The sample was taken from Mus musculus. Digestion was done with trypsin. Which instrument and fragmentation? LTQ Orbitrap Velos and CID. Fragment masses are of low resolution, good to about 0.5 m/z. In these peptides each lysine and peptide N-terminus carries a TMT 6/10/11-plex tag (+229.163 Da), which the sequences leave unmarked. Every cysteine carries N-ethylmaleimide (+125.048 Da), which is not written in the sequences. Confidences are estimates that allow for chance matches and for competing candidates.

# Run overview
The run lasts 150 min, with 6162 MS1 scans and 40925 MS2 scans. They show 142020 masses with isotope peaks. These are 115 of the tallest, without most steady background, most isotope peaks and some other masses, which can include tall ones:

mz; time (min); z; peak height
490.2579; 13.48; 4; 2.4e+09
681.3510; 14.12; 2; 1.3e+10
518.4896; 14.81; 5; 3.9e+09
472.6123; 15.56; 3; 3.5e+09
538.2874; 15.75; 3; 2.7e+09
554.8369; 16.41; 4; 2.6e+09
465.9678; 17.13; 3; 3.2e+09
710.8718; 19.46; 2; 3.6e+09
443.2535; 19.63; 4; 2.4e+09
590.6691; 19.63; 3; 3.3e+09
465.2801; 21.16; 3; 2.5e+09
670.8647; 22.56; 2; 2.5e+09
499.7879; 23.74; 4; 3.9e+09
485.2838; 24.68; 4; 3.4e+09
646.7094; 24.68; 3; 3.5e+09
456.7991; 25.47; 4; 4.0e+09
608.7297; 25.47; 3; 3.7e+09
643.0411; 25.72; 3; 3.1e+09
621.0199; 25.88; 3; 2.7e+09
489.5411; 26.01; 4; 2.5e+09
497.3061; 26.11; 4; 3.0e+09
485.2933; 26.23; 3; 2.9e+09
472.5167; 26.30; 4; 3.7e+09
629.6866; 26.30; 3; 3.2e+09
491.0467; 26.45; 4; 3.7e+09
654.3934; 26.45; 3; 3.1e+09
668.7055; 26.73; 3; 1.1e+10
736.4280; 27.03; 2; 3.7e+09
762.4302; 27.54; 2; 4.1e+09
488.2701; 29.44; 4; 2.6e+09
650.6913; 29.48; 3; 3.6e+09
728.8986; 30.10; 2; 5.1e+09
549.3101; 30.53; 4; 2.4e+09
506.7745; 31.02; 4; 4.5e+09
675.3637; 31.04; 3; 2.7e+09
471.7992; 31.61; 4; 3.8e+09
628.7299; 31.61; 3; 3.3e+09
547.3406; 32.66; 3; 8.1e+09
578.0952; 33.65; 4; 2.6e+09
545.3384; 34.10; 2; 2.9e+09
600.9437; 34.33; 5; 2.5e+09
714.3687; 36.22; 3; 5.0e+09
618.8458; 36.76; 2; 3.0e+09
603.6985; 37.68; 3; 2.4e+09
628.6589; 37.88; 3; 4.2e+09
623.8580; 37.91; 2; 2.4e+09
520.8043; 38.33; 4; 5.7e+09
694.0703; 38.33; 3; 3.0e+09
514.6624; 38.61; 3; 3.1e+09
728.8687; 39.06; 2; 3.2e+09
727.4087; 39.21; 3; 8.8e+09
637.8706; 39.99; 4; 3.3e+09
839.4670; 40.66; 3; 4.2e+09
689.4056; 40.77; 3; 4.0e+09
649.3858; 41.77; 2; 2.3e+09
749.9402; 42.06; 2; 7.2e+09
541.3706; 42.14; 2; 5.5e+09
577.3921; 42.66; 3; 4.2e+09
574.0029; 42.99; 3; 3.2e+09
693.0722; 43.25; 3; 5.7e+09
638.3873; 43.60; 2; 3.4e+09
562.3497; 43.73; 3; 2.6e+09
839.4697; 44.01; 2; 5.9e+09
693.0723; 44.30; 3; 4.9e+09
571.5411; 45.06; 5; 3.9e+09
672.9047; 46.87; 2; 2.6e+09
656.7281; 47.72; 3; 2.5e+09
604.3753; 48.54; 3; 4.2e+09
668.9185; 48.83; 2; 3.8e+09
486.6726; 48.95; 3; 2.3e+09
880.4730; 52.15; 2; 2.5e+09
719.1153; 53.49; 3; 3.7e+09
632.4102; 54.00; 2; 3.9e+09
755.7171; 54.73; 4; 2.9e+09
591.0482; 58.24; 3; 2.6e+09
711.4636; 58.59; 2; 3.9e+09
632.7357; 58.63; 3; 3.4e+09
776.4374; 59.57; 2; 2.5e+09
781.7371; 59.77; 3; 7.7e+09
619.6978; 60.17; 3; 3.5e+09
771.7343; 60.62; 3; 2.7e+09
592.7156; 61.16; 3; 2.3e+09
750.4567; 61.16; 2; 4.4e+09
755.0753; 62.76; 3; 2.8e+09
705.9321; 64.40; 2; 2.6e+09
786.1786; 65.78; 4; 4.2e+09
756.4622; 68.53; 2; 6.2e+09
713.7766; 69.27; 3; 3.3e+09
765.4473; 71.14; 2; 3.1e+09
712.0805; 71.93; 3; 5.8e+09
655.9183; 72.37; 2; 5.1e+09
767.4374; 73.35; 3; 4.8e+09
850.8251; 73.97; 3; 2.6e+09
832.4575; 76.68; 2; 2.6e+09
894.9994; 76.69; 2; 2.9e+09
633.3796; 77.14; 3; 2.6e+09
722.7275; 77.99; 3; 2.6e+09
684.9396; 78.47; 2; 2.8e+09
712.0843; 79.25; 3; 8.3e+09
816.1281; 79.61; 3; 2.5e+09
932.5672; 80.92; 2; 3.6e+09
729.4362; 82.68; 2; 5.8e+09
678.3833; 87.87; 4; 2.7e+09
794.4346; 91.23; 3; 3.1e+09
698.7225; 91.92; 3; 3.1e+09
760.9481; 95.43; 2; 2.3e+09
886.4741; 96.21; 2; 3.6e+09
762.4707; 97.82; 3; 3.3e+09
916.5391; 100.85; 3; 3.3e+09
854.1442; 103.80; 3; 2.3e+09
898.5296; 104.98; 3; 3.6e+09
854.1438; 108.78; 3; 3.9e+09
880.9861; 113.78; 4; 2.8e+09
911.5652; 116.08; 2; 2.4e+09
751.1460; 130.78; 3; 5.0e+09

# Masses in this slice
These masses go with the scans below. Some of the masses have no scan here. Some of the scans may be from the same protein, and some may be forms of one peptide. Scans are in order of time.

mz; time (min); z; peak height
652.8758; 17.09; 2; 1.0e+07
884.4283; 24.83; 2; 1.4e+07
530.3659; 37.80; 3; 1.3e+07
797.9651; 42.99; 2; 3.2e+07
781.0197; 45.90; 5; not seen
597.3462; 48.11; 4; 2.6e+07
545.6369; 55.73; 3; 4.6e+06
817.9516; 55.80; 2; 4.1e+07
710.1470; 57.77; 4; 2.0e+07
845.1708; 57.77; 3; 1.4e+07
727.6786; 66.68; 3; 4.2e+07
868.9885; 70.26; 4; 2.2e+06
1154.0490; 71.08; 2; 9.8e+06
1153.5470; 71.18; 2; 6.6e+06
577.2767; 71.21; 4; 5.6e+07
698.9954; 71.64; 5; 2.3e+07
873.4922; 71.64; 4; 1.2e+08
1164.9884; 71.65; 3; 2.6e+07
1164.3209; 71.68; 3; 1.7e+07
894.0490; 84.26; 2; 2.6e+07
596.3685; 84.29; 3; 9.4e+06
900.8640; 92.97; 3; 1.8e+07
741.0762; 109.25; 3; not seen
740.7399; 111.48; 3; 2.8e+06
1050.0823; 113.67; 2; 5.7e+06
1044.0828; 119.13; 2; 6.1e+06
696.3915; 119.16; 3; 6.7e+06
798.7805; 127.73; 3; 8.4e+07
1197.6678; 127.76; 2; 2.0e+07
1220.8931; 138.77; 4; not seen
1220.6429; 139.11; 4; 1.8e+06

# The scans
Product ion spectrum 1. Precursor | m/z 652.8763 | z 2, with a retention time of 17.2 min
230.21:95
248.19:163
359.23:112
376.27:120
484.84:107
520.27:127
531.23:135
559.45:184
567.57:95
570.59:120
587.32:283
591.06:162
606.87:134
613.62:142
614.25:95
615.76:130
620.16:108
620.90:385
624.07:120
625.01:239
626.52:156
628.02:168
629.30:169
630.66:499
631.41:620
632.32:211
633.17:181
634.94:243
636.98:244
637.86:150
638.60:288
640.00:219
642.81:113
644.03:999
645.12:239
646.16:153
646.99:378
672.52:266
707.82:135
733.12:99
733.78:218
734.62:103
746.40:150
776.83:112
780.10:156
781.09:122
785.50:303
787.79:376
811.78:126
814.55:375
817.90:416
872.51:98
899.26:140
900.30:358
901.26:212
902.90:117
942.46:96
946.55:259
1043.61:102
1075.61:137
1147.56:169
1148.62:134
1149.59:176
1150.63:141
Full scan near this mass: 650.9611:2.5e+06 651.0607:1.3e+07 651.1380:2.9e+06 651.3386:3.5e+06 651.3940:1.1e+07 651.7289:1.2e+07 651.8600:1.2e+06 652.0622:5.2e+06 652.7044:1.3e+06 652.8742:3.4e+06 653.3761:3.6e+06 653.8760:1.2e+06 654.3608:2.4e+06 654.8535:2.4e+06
Call: ESILISNGSR (98%)
Ion assignments: p-H2O²⁺ 644.03, b5 785.50, b4 672.52, y9 946.55, b3 559.45, y7 746.40, a3 531.23, y5 520.27, b1 359.23, b8 1043.61, b6 872.51

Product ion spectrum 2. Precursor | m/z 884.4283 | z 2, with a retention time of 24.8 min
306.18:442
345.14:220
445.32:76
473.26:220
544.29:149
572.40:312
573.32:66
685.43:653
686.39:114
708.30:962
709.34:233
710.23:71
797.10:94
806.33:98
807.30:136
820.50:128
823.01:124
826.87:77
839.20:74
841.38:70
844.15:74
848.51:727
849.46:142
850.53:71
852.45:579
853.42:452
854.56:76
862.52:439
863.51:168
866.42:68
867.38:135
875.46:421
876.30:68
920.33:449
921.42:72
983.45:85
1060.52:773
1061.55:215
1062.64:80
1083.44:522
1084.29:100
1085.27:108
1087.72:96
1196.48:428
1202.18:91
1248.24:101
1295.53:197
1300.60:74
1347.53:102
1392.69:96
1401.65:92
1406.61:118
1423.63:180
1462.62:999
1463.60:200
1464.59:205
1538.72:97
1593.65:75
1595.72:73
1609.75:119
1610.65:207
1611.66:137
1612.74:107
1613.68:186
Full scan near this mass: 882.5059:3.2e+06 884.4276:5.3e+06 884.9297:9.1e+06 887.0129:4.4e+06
Call: DQVIYPDSAEDMR (99%)
Ion assignments: b11 1462.62, y6 708.30, b7 1060.52, b5 848.51, b4 685.43, y9 1083.44, y8 920.33, y2 306.18, y10 1196.48, p-H2O²⁺ 875.46, b3 572.40, y6+i 709.34, b1 345.14, b2 473.26, b7+i 1061.55, b11+i 1463.60, y11 1295.53, y12 1423.63, a3 544.29, b5+i 849.46, a5 820.50, y12-NH3 1406.61, b4+i 686.39, b10 1347.53, y9+i 1084.29, y7-NH3 806.33, a2 445.32, b12 1593.65, y8+i 921.42, b3+i 573.32

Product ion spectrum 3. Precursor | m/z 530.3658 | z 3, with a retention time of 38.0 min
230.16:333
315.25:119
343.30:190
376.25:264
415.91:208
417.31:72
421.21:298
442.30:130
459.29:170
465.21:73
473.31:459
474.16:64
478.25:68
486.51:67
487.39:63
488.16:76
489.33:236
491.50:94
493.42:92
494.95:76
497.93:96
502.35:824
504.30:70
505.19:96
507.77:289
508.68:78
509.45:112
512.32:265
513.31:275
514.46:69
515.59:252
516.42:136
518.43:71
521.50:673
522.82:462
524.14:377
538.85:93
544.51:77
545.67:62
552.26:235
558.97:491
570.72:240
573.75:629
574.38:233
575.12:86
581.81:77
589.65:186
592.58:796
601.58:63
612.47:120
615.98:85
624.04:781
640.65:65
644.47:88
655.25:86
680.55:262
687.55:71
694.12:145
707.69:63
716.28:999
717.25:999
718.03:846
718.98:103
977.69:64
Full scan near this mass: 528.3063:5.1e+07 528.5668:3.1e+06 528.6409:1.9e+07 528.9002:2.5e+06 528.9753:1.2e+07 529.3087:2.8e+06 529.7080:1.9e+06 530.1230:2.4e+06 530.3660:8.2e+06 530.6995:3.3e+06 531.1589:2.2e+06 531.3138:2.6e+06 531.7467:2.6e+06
Call: IVAVFKPK (99%)
Ion assignments: y7²⁺ 624.04, b6²⁺ 558.97, y2 473.31, b3 513.31, y1 376.25, y4²⁺ 489.33, y6²⁺ 574.38, y3²⁺ 415.91, b1 343.30, b2 442.30, b4 612.47, a1 315.25, y5²⁺ 538.85, b3+i 514.46, y2+i 474.16, y4 977.69

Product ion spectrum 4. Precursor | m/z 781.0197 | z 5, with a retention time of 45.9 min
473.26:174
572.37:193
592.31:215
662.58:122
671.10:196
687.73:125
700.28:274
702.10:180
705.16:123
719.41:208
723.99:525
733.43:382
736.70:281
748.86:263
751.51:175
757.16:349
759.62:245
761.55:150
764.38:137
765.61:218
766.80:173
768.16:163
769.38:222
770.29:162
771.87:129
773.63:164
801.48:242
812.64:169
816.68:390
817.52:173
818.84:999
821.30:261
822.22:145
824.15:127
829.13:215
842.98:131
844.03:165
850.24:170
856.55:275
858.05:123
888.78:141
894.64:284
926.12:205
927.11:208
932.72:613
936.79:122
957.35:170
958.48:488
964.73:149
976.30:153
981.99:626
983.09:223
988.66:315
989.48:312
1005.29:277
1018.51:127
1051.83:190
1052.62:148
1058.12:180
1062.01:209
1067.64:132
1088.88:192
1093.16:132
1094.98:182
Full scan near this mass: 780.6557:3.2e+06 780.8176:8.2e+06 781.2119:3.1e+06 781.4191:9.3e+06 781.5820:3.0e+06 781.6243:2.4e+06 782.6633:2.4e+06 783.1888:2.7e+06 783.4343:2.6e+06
Call: TQLQEQFDNLNAAHETTKLEIEASHSEK picked at isotope +2 (95%)
Ion assignments: y18³⁺ 818.84, y21³⁺ 932.72, b10²⁺ 723.99, y15³⁺ 733.43, y16³⁺ 757.16, b4 700.28, y3 592.31, b3 572.37, b6 957.35

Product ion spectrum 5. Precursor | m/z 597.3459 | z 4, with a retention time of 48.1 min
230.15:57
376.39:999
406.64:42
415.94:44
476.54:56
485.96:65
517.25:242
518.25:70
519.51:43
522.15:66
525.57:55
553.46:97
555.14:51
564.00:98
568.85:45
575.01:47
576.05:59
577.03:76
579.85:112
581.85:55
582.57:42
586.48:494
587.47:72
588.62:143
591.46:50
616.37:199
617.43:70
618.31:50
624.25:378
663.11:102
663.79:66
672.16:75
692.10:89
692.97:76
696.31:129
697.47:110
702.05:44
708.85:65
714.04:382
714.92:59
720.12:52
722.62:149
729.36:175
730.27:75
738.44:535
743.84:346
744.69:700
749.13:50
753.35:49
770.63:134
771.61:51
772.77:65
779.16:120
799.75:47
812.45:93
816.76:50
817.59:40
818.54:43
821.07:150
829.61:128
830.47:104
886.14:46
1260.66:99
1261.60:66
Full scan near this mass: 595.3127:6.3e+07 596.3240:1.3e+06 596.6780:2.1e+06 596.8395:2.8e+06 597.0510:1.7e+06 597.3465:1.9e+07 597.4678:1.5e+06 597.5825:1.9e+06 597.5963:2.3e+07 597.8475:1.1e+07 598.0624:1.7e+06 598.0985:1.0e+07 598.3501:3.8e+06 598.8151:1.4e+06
Call: ATDVLTITTDRCPLKR (99%)
Ion assignments: b15³⁺ 738.44, y13³⁺ 624.25, b3 517.25, b4 616.37, b5 729.36, y9²⁺ 722.62, y15³⁺ 696.31, y11²⁺ 829.61, y10²⁺ 779.16, b10 1260.66, y6²⁺ 564.00, y11³⁺ 553.46, b6-H2O 812.45, b5+i 730.27, b4+i 617.43, b3+i 518.25, b10+i 1261.60, b11²⁺ 708.85, y5²⁺ 485.96, y12²⁺ 886.14

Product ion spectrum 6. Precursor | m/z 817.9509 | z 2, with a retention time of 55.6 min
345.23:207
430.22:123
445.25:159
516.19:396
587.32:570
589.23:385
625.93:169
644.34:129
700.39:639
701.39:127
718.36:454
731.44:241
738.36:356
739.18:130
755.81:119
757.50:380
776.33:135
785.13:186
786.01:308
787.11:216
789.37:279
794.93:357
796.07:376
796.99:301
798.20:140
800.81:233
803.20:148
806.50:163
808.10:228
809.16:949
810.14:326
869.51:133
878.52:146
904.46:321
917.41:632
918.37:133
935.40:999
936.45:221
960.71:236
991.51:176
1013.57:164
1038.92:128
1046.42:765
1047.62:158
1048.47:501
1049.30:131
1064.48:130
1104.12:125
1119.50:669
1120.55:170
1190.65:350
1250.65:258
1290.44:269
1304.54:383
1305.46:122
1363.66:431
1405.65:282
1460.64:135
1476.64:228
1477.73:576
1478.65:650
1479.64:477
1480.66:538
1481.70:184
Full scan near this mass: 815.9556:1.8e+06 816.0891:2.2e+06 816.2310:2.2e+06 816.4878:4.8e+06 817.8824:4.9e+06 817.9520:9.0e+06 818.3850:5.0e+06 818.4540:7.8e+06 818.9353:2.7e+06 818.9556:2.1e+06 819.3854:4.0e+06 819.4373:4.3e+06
Call: TNAALGFSQMLPR (99%)
Ion assignments: y8 935.40, p-H2O²⁺ 809.16, y10 1119.50, b5 700.39, b4 587.32, y9 1048.47, b11 1363.66, y4 or b3 516.19, y12 1304.54, b6 757.50, y11 1190.65, b7 904.46, b10 1250.65, y6 731.44, y8+i 936.45, b8 991.51, y10+i 1120.55, b2 445.25, y7 878.52, b12 1460.64, y9+i 1049.30, y5 644.34, b5+i 701.39, y12+i 1305.46

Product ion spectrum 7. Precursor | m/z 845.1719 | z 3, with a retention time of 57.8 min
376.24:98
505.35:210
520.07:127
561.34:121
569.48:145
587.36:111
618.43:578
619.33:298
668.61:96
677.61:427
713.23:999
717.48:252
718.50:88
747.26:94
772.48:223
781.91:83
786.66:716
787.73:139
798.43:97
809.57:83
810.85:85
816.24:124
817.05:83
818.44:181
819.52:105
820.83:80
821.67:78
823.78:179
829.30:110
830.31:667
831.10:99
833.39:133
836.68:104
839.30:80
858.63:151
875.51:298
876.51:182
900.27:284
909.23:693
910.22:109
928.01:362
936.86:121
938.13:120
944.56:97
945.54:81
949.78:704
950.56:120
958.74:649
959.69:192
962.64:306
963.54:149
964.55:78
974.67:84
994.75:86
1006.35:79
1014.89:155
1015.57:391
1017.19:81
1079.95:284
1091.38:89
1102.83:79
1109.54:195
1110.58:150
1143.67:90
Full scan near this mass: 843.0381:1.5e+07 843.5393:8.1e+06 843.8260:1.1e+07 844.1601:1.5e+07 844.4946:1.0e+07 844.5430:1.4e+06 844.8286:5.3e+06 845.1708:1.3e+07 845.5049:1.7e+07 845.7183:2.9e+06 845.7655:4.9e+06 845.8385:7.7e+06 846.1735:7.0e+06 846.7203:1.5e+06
Call: KPLPSGVSEAFSGTVIEK (99%)
Ion assignments: b10²⁺ 713.23, b11²⁺ 786.66, b15-H2O²⁺ 949.78, b14²⁺ 909.23, b12²⁺ 830.31, b15²⁺ 958.74, y3 618.43, b9²⁺ 677.61, b16²⁺ 1015.57, y7 962.64, y3+i 619.33, y6 875.51, b17²⁺ 1079.95, y4 717.48, y2 505.35, y8 1109.54, y6+i 876.51, y5 818.44, b13²⁺ 858.63, y8+i 1110.58, y7+i 963.54, b7²⁺ 569.48, b6²⁺ 520.07, b1 587.36, y5+i 819.52, y1 376.24, y7-H2O 944.56, b9-H2O²⁺ 668.61, y4+i 718.50, p-H2O³⁺ 839.30, b16-H2O²⁺ 1006.35

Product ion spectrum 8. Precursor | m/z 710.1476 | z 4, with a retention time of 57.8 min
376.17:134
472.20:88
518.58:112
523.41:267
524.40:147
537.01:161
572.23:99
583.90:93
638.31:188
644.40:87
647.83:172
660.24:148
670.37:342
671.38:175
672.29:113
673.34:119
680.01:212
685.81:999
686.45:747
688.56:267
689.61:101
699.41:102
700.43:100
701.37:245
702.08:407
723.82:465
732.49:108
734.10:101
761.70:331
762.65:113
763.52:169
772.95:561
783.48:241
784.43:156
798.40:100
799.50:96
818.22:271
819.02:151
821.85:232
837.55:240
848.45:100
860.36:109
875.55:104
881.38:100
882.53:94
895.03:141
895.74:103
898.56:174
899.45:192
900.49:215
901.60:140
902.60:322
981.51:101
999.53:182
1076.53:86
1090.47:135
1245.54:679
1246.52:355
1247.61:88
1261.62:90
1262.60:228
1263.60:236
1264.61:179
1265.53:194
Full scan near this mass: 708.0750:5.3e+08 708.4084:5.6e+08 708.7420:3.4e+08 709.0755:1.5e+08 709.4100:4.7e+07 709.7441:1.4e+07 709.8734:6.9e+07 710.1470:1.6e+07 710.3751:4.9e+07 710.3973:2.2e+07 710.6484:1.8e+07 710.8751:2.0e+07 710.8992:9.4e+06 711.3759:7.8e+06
Call: TSPESETELIKEHDLFFK (99%)
Ion assignments: b14³⁺ 685.81, b15³⁺ 723.82, y3 670.37, y8²⁺ 761.70, y9²⁺ 818.22, y2 523.41, y4 783.48, b11²⁺ 837.55, y3+i 671.38, y5 898.56, y4+i 784.43, b8 1090.47, y1 376.17, b6 860.36, b4 644.40

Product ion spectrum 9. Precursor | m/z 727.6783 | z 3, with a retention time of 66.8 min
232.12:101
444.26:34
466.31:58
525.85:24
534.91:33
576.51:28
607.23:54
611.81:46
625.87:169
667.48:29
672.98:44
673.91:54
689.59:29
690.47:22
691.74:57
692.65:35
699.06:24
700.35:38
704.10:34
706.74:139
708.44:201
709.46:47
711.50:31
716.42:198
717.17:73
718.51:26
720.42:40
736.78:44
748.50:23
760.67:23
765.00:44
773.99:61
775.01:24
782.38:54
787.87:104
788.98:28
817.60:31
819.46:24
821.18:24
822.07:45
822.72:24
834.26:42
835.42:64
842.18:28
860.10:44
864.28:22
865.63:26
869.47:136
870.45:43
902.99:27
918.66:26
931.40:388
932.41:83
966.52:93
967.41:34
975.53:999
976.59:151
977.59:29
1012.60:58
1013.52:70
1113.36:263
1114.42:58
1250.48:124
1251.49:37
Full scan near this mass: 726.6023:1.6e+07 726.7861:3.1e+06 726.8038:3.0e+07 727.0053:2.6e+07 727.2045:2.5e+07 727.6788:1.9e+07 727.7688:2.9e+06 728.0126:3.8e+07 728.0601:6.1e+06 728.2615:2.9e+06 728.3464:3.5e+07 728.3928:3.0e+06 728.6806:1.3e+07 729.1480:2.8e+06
Call: FTCEMFHPNIYPDGR (99%)
Ion assignments: b13²⁺ 975.53, y8 931.40, b6 1113.36, b7²⁺ 625.87, b11²⁺ 869.47, b7 1250.48, b10²⁺ 787.87, y2 232.12, b5 or b13-H2O²⁺ 966.52, y8+i 932.41, b4 835.42, y8²⁺ 466.31, b6+i 1114.42, y11²⁺ 673.91, y5 607.23, y7 834.26, y6 720.42, b7+i 1251.49, y4 444.26, y9²⁺ 534.91, y14²⁺ 902.99

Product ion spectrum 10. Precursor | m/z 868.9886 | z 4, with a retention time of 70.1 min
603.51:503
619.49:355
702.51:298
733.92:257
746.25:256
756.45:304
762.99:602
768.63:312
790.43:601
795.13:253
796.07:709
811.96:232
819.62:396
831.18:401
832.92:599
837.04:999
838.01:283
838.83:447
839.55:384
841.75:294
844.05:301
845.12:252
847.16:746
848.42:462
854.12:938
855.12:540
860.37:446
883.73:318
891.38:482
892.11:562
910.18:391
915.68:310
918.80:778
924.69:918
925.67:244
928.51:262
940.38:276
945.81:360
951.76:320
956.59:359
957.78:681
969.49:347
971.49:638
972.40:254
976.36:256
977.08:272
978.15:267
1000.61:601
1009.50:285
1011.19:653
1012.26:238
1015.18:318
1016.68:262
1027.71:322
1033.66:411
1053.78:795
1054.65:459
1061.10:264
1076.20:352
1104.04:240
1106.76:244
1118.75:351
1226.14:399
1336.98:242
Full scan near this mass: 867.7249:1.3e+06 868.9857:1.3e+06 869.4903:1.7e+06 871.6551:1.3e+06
Call: RLEVAD(-h2o)GGLDSAELATQLGVEHQAVVGAVK (35%); RLEVADGGLD(-h2o)SAELATQLGVEHQAVVGAVK (35%); RLE(-h2o)VADGGLDSAELATQLGVEHQAVVGAVK (15%)
Ion assignments under the best match: y16²⁺ 918.80, b13²⁺ 762.99, y8 1000.61, y4 603.51, y24³⁺ 860.37, b14²⁺ 819.62, b10²⁺ 619.49, y20²⁺ 1118.75, b17²⁺ 969.49, y5 702.51, b8 1009.50, y20³⁺ 746.25, b24²⁺ 1336.98, b20²⁺ 1104.04

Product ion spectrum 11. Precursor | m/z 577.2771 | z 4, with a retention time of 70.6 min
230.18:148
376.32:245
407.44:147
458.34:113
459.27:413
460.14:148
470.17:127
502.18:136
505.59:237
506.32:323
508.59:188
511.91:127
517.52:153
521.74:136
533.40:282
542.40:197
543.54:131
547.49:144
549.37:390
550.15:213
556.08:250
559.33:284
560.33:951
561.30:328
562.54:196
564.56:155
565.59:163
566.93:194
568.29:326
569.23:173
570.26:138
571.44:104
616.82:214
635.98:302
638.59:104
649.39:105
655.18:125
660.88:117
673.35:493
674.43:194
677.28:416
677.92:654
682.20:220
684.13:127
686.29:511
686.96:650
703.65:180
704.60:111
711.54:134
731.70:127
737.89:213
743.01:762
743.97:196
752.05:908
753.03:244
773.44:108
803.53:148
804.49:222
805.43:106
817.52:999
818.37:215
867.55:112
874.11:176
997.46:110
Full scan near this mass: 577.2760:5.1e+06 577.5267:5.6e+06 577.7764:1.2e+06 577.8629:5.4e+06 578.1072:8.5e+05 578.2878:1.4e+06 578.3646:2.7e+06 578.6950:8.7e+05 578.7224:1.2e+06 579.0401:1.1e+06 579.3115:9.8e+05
Call: PSQMEHAMETMMLTFHR (99%)
Ion assignments: y13²⁺ or b12²⁺ 817.52, y4 560.33, b11²⁺ 752.05, b11-H2O²⁺ 743.01, b10²⁺ 686.29, y5 or b4 673.35, b10-H2O²⁺ 677.28, y3 459.27, y4+i 561.30, b9²⁺ 635.98, y6 804.49, b3 or y4-H2O 542.40, b13²⁺ or y14-H2O²⁺ 874.11, y3+i 460.14, y3²⁺ 230.18, y6+i 805.43

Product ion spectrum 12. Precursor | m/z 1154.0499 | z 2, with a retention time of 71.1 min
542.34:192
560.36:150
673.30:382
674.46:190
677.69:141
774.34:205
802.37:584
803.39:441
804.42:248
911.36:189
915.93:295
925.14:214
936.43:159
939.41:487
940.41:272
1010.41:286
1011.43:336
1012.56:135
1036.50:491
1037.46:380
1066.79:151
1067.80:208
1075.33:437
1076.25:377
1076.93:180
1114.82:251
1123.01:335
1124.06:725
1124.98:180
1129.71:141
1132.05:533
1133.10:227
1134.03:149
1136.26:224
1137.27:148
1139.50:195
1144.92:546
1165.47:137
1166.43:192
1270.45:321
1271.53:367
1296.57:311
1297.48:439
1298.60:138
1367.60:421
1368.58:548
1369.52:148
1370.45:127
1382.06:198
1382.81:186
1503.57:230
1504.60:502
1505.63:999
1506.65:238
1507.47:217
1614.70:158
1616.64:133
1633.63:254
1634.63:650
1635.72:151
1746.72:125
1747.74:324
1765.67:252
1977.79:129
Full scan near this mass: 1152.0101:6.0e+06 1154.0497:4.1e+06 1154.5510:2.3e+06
Call: PSQMEHAMETMMLTFHR picked at isotope +1 (98%)
Ion assignments: b5 802.37, p-H2O²⁺ 1144.92, y12 1504.60, y8 1036.50, b6 939.41, y11 1367.60, y5 or b4 673.30, y8+i 1037.46, y14-NH3 1747.74, b9 1270.45, y10 1296.57, b7 1010.41, b6+i 940.41, b12 or y13 1633.63, y6 804.42, a5 774.34, b3 542.34, a6 911.36, y4 560.36, y9 1165.47, b12-NH3 or y13-NH3 1616.64, b15-NH3 1977.79, b13 1746.72

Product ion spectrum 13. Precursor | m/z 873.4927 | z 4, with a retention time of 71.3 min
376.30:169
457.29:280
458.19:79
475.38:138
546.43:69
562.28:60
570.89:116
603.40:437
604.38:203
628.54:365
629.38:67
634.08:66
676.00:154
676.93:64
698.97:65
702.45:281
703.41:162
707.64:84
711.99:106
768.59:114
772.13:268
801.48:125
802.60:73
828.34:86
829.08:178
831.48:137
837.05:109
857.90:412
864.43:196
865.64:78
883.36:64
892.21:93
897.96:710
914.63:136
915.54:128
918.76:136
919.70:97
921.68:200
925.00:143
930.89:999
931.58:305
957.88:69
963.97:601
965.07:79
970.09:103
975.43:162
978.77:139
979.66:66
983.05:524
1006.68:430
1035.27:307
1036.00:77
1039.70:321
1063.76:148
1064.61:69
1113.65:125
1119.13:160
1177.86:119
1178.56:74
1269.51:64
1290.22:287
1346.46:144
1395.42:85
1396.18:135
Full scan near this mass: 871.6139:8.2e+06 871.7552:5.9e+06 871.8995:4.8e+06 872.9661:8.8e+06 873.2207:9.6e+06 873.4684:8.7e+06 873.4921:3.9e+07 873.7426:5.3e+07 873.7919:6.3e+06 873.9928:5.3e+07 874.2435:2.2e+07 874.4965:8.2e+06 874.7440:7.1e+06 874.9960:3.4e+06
Call: RLEVADGGLDSAELATQLGVEHQAVVGAVK (99%)
Ion assignments: b25³⁺ 930.89, b26³⁺ 963.97, y4 603.40, b28³⁺ 1006.68, b3 or b10²⁺ 628.54, y18²⁺ 1039.70, b18²⁺ 1035.27, y5 702.45, b6²⁺ or y2-H2O 457.29, b13²⁺ 772.13, y4+i 604.38, b15²⁺ 864.43, y1 376.30, y17²⁺ 975.43, y5+i 703.41, b19²⁺ 1063.76, b17²⁺ 978.77, y2 475.38, b22³⁺ 831.48, b16²⁺ 914.63, y16²⁺ 918.76, y6 801.48, b21²⁺ 1177.86, b9²⁺ 570.89, y13²⁺ 768.59, y12²⁺ 711.99, b14²⁺ 828.34, b25²⁺ 1395.42, b12²⁺ 707.64, y29³⁺ 1036.00, y6+i 802.60, y3 546.43, y10²⁺ 634.08, y15²⁺ 883.36

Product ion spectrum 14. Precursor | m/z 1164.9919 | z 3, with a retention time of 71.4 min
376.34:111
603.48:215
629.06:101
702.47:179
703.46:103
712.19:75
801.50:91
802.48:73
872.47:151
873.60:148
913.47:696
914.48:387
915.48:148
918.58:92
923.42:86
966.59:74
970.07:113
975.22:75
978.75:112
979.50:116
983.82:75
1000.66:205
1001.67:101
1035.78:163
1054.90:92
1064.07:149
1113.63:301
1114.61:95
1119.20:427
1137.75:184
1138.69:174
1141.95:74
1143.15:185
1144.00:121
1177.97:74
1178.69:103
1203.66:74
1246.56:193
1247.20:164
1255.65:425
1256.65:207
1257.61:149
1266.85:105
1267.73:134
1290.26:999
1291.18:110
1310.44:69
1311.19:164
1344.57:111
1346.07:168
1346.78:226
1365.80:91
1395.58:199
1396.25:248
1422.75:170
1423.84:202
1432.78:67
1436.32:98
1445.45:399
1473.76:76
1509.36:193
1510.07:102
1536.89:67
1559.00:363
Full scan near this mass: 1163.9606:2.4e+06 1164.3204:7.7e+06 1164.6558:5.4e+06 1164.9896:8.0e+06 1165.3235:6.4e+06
Call: RLEVADGGLDSAELATQ(deam)LGVEHQAVVGAVK picked at isotope +1 (90%)
Ion assignments: y24²⁺ 1290.26, b6 913.47, y20²⁺ 1119.20, b10 1255.65, b26²⁺ 1445.45, b29²⁺ 1559.00, b20²⁺ 1113.63, y4 603.48, b10+i 1256.65, y8 1000.66, y27-H2O²⁺ 1423.84, b25²⁺ or b12-H2O 1395.58, b22²⁺ 1246.56, b28²⁺ 1509.36, y9 1137.75, y5 702.47, y12 1422.75, b24²⁺ 1346.07, b18²⁺ 1035.78, y7 872.47, b19²⁺ 1064.07, b17²⁺ 979.50, b17-H2O²⁺ 970.07, y1 376.34, y10 1266.85, y5+i 703.46, y8+i 1001.67, b26-H2O²⁺ 1436.32, y11 1365.80, y6 801.50, b27²⁺ 1473.76, y12²⁺ 712.19, y17-H2O²⁺ 966.59, b21²⁺ 1177.97, y27²⁺ 1432.78

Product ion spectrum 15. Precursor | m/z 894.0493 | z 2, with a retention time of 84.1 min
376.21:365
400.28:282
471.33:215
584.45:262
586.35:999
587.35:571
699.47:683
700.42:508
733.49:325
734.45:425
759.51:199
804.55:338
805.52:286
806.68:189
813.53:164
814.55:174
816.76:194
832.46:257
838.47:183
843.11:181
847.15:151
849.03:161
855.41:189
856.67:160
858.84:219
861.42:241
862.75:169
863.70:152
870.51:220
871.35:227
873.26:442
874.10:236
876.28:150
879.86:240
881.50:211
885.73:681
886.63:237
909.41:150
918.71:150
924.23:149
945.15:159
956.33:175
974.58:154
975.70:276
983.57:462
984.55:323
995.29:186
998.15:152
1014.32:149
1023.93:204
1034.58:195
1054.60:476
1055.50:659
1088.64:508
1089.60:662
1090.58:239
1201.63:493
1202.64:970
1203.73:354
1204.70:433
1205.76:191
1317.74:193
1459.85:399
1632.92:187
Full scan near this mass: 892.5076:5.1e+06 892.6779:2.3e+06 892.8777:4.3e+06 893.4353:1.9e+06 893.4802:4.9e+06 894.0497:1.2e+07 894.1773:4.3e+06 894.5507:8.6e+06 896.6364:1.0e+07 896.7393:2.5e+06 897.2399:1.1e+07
Call: VAAIDNGLAFPLK (99%)
Ion assignments: y3 586.35, b5 699.47, y8 1088.64, b10 1201.63, b9 1054.60, b8 983.57, y1 376.21, y9 1203.73, y5 804.55, y4 733.49, b8+i 984.55, b2 400.28, b4 584.45, b7 870.51, b3 471.33, b6 813.53, y7 974.58

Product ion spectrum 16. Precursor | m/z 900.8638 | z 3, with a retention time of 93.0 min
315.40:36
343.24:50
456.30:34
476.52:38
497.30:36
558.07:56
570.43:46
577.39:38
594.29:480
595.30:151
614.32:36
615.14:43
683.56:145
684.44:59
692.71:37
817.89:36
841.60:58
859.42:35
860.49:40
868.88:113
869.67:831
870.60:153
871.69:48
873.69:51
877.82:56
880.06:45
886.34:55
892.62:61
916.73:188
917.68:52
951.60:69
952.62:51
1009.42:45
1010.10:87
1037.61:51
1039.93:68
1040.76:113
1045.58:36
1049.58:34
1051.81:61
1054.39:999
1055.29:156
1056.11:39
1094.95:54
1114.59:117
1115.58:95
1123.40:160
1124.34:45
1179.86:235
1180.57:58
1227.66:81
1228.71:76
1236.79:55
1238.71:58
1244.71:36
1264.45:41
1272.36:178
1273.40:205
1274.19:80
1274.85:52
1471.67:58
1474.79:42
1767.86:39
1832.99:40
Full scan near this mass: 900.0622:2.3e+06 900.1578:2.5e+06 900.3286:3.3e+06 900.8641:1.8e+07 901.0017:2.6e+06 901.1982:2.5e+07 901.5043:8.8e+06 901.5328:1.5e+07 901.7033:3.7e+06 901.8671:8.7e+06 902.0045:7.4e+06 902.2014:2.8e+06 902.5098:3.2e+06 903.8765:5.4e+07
Call: ILGGLWPTYSGVLYKPPPQR (99%)
Ion assignments: b15²⁺ 1054.39, b6 869.67, y5 594.29, y19²⁺ 1179.86, y14²⁺ 916.73, y18²⁺ 1123.40, b6+i 870.60, y5+i 595.30, b5 683.56, y7 1114.59, y7+i 1115.58, y8 1227.66, y8+i 1228.71, y6 951.60, b5+i 684.44, y7²⁺ 558.07, y6+i 952.62, b1 343.24, b4 570.43, y15²⁺ 1009.42, y5-NH3 577.39, y6²⁺ 476.52, y10²⁺ 692.71, y8²⁺ 614.32, y4 497.30, b8-H2O 1049.58, b2 456.30

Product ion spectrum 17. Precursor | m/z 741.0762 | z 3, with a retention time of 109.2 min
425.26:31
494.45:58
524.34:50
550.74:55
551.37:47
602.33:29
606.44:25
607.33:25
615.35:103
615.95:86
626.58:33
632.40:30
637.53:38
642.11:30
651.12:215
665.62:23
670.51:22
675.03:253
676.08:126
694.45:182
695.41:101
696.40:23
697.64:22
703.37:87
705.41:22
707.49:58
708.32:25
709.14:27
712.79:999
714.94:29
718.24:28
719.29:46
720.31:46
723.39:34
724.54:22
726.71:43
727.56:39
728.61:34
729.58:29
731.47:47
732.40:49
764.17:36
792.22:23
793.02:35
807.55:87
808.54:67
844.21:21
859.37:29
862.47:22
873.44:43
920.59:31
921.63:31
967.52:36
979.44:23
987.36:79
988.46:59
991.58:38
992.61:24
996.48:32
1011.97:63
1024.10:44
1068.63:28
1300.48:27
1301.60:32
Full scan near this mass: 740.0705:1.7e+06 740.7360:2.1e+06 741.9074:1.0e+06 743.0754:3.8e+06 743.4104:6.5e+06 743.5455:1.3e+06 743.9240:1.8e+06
Call: GCSEQQLEAILGIVHLR picked at isotope +1 (90%)
Ion assignments: b9²⁺ 651.12, y6 694.45, b8²⁺ 615.35, y6+i 695.41, a4 703.37, y7 807.55, b6 987.36, b6+i 988.46, y4 524.34, b4 731.47, y9 991.58, y5 637.53, y3 425.26, y8 920.59, b3 602.33, b5 859.37, y9+i 992.61

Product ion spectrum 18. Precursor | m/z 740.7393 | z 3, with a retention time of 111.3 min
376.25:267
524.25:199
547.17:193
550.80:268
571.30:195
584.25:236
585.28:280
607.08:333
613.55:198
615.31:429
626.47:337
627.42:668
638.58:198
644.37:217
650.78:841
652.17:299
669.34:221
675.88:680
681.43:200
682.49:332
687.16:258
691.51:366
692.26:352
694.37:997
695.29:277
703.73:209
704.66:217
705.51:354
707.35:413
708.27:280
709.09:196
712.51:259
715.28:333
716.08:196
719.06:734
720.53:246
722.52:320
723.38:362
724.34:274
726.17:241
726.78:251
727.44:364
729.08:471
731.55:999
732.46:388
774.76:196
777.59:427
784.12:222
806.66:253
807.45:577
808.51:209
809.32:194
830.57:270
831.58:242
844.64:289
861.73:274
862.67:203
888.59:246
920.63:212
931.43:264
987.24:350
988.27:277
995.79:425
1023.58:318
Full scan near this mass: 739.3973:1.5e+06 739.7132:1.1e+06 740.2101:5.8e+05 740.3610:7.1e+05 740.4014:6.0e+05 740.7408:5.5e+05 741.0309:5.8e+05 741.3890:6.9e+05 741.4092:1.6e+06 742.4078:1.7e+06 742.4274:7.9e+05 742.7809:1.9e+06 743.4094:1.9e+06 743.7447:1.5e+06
Call: GCSEQQLEAILGIVHLR (99%)
Ion assignments: y6 694.37, b9²⁺ 650.78, y7 807.45, b8²⁺ 615.31, b10²⁺ 707.35, b6 987.24, b16²⁺ 1023.58, y6+i 695.29, b6+i 988.27, b3-H2O 584.25, y8 920.63, y7+i 808.51, y12²⁺ 681.43, y4 524.25

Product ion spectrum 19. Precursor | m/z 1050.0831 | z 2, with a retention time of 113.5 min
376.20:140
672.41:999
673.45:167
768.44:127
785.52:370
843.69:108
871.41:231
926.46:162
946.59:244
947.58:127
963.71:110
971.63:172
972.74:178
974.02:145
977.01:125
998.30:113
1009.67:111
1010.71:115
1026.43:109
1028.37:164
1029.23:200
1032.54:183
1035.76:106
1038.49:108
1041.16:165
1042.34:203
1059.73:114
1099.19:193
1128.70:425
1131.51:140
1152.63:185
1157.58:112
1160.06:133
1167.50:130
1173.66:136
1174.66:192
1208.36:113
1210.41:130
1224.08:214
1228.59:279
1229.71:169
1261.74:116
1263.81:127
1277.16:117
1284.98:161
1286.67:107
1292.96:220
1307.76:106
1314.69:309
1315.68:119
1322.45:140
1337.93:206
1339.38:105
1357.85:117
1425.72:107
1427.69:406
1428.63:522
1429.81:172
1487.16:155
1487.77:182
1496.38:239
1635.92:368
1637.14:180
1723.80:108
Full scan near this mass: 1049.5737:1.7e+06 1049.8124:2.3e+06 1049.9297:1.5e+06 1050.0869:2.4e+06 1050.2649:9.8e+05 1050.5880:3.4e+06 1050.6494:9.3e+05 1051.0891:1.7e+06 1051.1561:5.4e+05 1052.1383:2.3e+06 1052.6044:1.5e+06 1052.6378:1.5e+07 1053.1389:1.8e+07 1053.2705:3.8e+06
Call: AYPFYWAWLPQAK (99%)
Ion assignments: y4 672.41, b7 1128.70, b9 1427.69, y5 785.52, y11 1635.92, b8 1314.69, y8 1228.59, b5 871.41, y6 971.63, y8+i 1229.71, y4+i 673.45, p-H2O²⁺ 1041.16, y1 376.20, y5-NH3 768.44, b8+i 1315.68, b12 1723.80, a8 1286.67

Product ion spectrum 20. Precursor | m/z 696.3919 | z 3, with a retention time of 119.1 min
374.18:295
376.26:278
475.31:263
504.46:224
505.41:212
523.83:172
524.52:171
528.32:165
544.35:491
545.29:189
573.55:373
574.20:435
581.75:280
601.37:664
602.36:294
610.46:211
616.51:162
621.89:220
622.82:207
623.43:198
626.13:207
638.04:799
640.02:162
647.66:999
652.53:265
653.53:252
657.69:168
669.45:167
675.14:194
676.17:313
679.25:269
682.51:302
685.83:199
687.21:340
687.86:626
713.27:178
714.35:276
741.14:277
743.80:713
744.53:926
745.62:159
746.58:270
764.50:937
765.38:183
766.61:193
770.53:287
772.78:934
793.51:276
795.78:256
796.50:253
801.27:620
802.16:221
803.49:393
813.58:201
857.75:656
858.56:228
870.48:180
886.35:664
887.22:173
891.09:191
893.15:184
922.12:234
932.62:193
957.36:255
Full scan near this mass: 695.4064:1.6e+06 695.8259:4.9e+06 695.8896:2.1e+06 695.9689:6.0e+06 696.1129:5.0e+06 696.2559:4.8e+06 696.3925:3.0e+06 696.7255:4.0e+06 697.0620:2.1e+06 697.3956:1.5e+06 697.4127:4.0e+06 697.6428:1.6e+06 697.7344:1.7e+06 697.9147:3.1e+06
Call: LAMAGPEFVEVIGGLGAAR (90%)
Ion assignments: b13²⁺ 772.78, b10²⁺ 638.04, b12²⁺ 743.80, y7 601.37, b16²⁺ 886.35, b15²⁺ 857.75, b11²⁺ 687.86, b14²⁺ 801.27, y6 544.35, b9²⁺ 573.55, y4 374.18, y7+i 602.36, b6 770.53, y8 714.35, b18²⁺ 957.36, y9 813.58, b4 616.51

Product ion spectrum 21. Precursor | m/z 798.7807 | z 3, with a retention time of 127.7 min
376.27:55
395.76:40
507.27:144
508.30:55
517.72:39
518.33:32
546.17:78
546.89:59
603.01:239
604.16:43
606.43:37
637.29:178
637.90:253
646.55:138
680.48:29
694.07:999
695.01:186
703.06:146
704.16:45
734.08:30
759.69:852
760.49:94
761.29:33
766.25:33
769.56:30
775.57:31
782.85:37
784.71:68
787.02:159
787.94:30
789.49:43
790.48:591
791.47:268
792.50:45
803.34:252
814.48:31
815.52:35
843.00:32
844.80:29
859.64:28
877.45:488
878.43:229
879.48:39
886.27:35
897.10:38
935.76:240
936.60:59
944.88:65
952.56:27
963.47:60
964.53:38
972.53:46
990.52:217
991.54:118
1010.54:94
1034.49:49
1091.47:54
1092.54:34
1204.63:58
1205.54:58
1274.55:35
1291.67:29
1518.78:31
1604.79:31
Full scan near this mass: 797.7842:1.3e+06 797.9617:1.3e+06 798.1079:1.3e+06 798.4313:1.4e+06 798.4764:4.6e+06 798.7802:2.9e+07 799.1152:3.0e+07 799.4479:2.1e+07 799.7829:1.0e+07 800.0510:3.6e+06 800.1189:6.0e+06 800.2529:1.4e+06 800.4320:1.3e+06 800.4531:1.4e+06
Call: FCGSTIAGLSLLSPSVMK (99%)
Ion assignments: b11-H2O²⁺ 694.07, b12²⁺ 759.69, y5 790.48, y6 877.45, y5+i 791.47, b13²⁺ 803.34, b16-H2O²⁺ 935.76, b9²⁺ 603.01, y6+i 878.43, y7 990.52, b10-H2O²⁺ 637.29, b11²⁺ 703.06, y2 507.27, b10²⁺ 646.55, y7+i 991.54, b6 963.47, b9 1204.63, y2+i 508.30, y1 376.27, b8 1091.47, b7 1034.49, y7-H2O 972.53, y5²⁺ 395.76, b6+i 964.53, y3 606.43, b8+i 1092.54, y14-H2O²⁺ 814.48, b13 1604.79, b10 1291.67

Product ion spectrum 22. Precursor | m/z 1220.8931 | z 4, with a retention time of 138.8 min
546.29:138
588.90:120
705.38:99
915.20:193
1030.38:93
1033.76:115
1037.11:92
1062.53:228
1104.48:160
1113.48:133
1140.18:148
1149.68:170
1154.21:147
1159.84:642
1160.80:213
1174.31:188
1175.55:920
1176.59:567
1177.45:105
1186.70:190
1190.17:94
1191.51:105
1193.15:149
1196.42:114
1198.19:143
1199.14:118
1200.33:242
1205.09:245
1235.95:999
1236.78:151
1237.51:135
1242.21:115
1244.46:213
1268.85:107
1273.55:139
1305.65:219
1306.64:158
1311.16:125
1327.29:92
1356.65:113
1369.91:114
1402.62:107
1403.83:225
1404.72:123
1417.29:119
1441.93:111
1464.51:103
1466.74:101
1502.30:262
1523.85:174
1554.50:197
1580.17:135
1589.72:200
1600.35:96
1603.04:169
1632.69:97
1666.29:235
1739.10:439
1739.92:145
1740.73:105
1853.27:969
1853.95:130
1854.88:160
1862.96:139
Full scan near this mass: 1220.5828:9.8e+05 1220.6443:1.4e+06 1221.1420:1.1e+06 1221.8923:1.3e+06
Call: ELENAEFIPMPDSPAPLSAAFSQSEKDTLPYEELQGLK picked at isotope +1 (90%)
Ion assignments: y30³⁺ 1235.95, y30²⁺ 1853.27, b8 1175.55, y28³⁺ 1159.84, b8+i 1176.59, y28²⁺ 1739.10, b7 1062.53, b10 1403.83, y9 1305.65, y25²⁺ 1589.72, y9+i 1306.64, y31³⁺ 1273.55, y3 546.29, b10+i 1404.72, y20²⁺ 1356.65, y8-NH3 1191.51, y26²⁺ 1632.69

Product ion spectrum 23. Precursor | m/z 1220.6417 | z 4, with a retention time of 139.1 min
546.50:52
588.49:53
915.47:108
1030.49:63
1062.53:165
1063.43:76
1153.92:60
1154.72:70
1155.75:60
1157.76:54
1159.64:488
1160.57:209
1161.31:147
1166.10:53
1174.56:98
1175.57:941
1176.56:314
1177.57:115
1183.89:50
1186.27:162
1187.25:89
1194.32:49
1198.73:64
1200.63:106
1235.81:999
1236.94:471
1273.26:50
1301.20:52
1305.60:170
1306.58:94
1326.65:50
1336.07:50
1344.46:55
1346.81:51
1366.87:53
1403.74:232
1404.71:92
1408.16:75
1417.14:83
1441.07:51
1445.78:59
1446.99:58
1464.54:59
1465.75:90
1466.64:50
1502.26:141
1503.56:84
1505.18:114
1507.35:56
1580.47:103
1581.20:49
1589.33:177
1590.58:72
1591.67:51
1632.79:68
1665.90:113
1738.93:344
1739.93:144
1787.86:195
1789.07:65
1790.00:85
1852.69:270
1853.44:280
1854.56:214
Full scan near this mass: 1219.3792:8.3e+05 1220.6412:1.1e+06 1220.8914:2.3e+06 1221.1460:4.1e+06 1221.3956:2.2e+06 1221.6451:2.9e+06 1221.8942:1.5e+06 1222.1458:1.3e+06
Call: ELENAEFIPMPDSPAPLSAAFSQSEKDTLPYEELQGLK (90%)
Ion assignments: y30³⁺ 1235.81, b8 1175.57, y28³⁺ 1159.64, y28²⁺ 1738.93, b8+i 1176.56, y30²⁺ 1853.44, b10 1403.74, b29²⁺ 1787.86, y25²⁺ 1589.33, y9 1305.60, b7 1062.53, y23²⁺ 1505.18, b6 915.47, y25-H2O²⁺ 1580.47, y9+i 1306.58, b10+i 1404.71, b7+i 1063.43, y26²⁺ 1632.79, y3 546.50

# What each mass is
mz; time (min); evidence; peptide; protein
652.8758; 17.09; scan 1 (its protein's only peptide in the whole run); ESILISNGSR; Tmem120b (rests on one peptide)
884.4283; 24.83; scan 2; DQVIYPDSAEDMR; Abcd1
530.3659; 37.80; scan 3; IVAVFKPK; Pi4k2a
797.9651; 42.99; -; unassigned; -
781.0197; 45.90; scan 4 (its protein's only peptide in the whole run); TQLQEQFDNLNAAHETTKLEIEASHSEK picked at isotope +2; Mtus1 (rests on one peptide)
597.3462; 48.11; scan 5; ATDVLTITTDRCPLKR; Mrps35
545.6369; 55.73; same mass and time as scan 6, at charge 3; TNAALGFSQMLPR; Spg7
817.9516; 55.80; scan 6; TNAALGFSQMLPR; Spg7
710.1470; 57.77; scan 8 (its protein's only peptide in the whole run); TSPESETELIKEHDLFFK; Atp11b (rests on one peptide)
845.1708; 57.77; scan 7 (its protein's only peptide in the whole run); KPLPSGVSEAFSGTVIEK; Uri1 (rests on one peptide)
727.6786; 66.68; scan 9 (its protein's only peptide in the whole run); FTCEMFHPNIYPDGR; Ube2g2 (rests on one peptide)
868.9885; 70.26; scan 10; RLEVAD(-h2o)GGLDSAELATQLGVEHQAVVGAVK (only a guess); Farsa, if the peptide is right
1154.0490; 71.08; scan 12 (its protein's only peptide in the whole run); PSQMEHAMETMMLTFHR picked at isotope +1; S100a10 (rests on one peptide)
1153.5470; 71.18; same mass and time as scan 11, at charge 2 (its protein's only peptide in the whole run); PSQMEHAMETMMLTFHR; S100a10 (rests on one peptide)
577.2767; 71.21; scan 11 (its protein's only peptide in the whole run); PSQMEHAMETMMLTFHR; S100a10 (rests on one peptide)
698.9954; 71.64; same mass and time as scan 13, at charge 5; RLEVADGGLDSAELATQLGVEHQAVVGAVK; Farsa
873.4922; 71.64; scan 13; RLEVADGGLDSAELATQLGVEHQAVVGAVK; Farsa
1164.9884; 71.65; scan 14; RLEVADGGLDSAELATQ(deam)LGVEHQAVVGAVK picked at isotope +1; Farsa
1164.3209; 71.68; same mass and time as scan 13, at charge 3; RLEVADGGLDSAELATQLGVEHQAVVGAVK; Farsa
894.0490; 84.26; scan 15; VAAIDNGLAFPLK; Pi4k2a
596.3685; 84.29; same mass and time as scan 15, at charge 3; VAAIDNGLAFPLK; Pi4k2a
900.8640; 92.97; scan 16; ILGGLWPTYSGVLYKPPPQR; Abcd1
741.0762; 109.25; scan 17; GCSEQQLEAILGIVHLR picked at isotope +1; Abcd1
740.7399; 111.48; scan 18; GCSEQQLEAILGIVHLR; Abcd1
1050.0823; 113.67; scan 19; AYPFYWAWLPQAK; Pi4k2a
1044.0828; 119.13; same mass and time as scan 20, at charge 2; LAMAGPEFVEVIGGLGAAR; Spg7
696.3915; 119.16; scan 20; LAMAGPEFVEVIGGLGAAR; Spg7
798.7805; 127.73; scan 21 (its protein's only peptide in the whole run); FCGSTIAGLSLLSPSVMK; Alkbh7 (rests on one peptide)
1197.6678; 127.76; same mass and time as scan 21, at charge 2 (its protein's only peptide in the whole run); FCGSTIAGLSLLSPSVMK; Alkbh7 (rests on one peptide)
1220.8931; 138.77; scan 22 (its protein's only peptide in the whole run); ELENAEFIPMPDSPAPLSAAFSQSEKDTLPYEELQGLK picked at isotope +1; Nek9 (rests on one peptide)
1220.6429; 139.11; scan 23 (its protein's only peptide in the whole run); ELENAEFIPMPDSPAPLSAAFSQSEKDTLPYEELQGLK; Nek9 (rests on one peptide)

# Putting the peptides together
- Scans 2, 16, 17 and 18: 3 peptides of ATP-binding cassette sub-family D member 1 (Abcd1, P48410). These scans cover residues 519-538, 555-567 and 570-586 of its 736 residues.
- Scans 3, 15 and 19: 3 peptides of Phosphatidylinositol 4-kinase type 2-alpha (Pi4k2a, Q2TBE6). These scans cover residues 147-154, 342-354 and 361-373 of its 479 residues.
- Scans 6 and 20: 2 peptides of Mitochondrial inner membrane m-AAA protease component paraplegin (Spg7, Q3ULF4). These scans cover residues 371-389 and 600-612 of its 781 residues.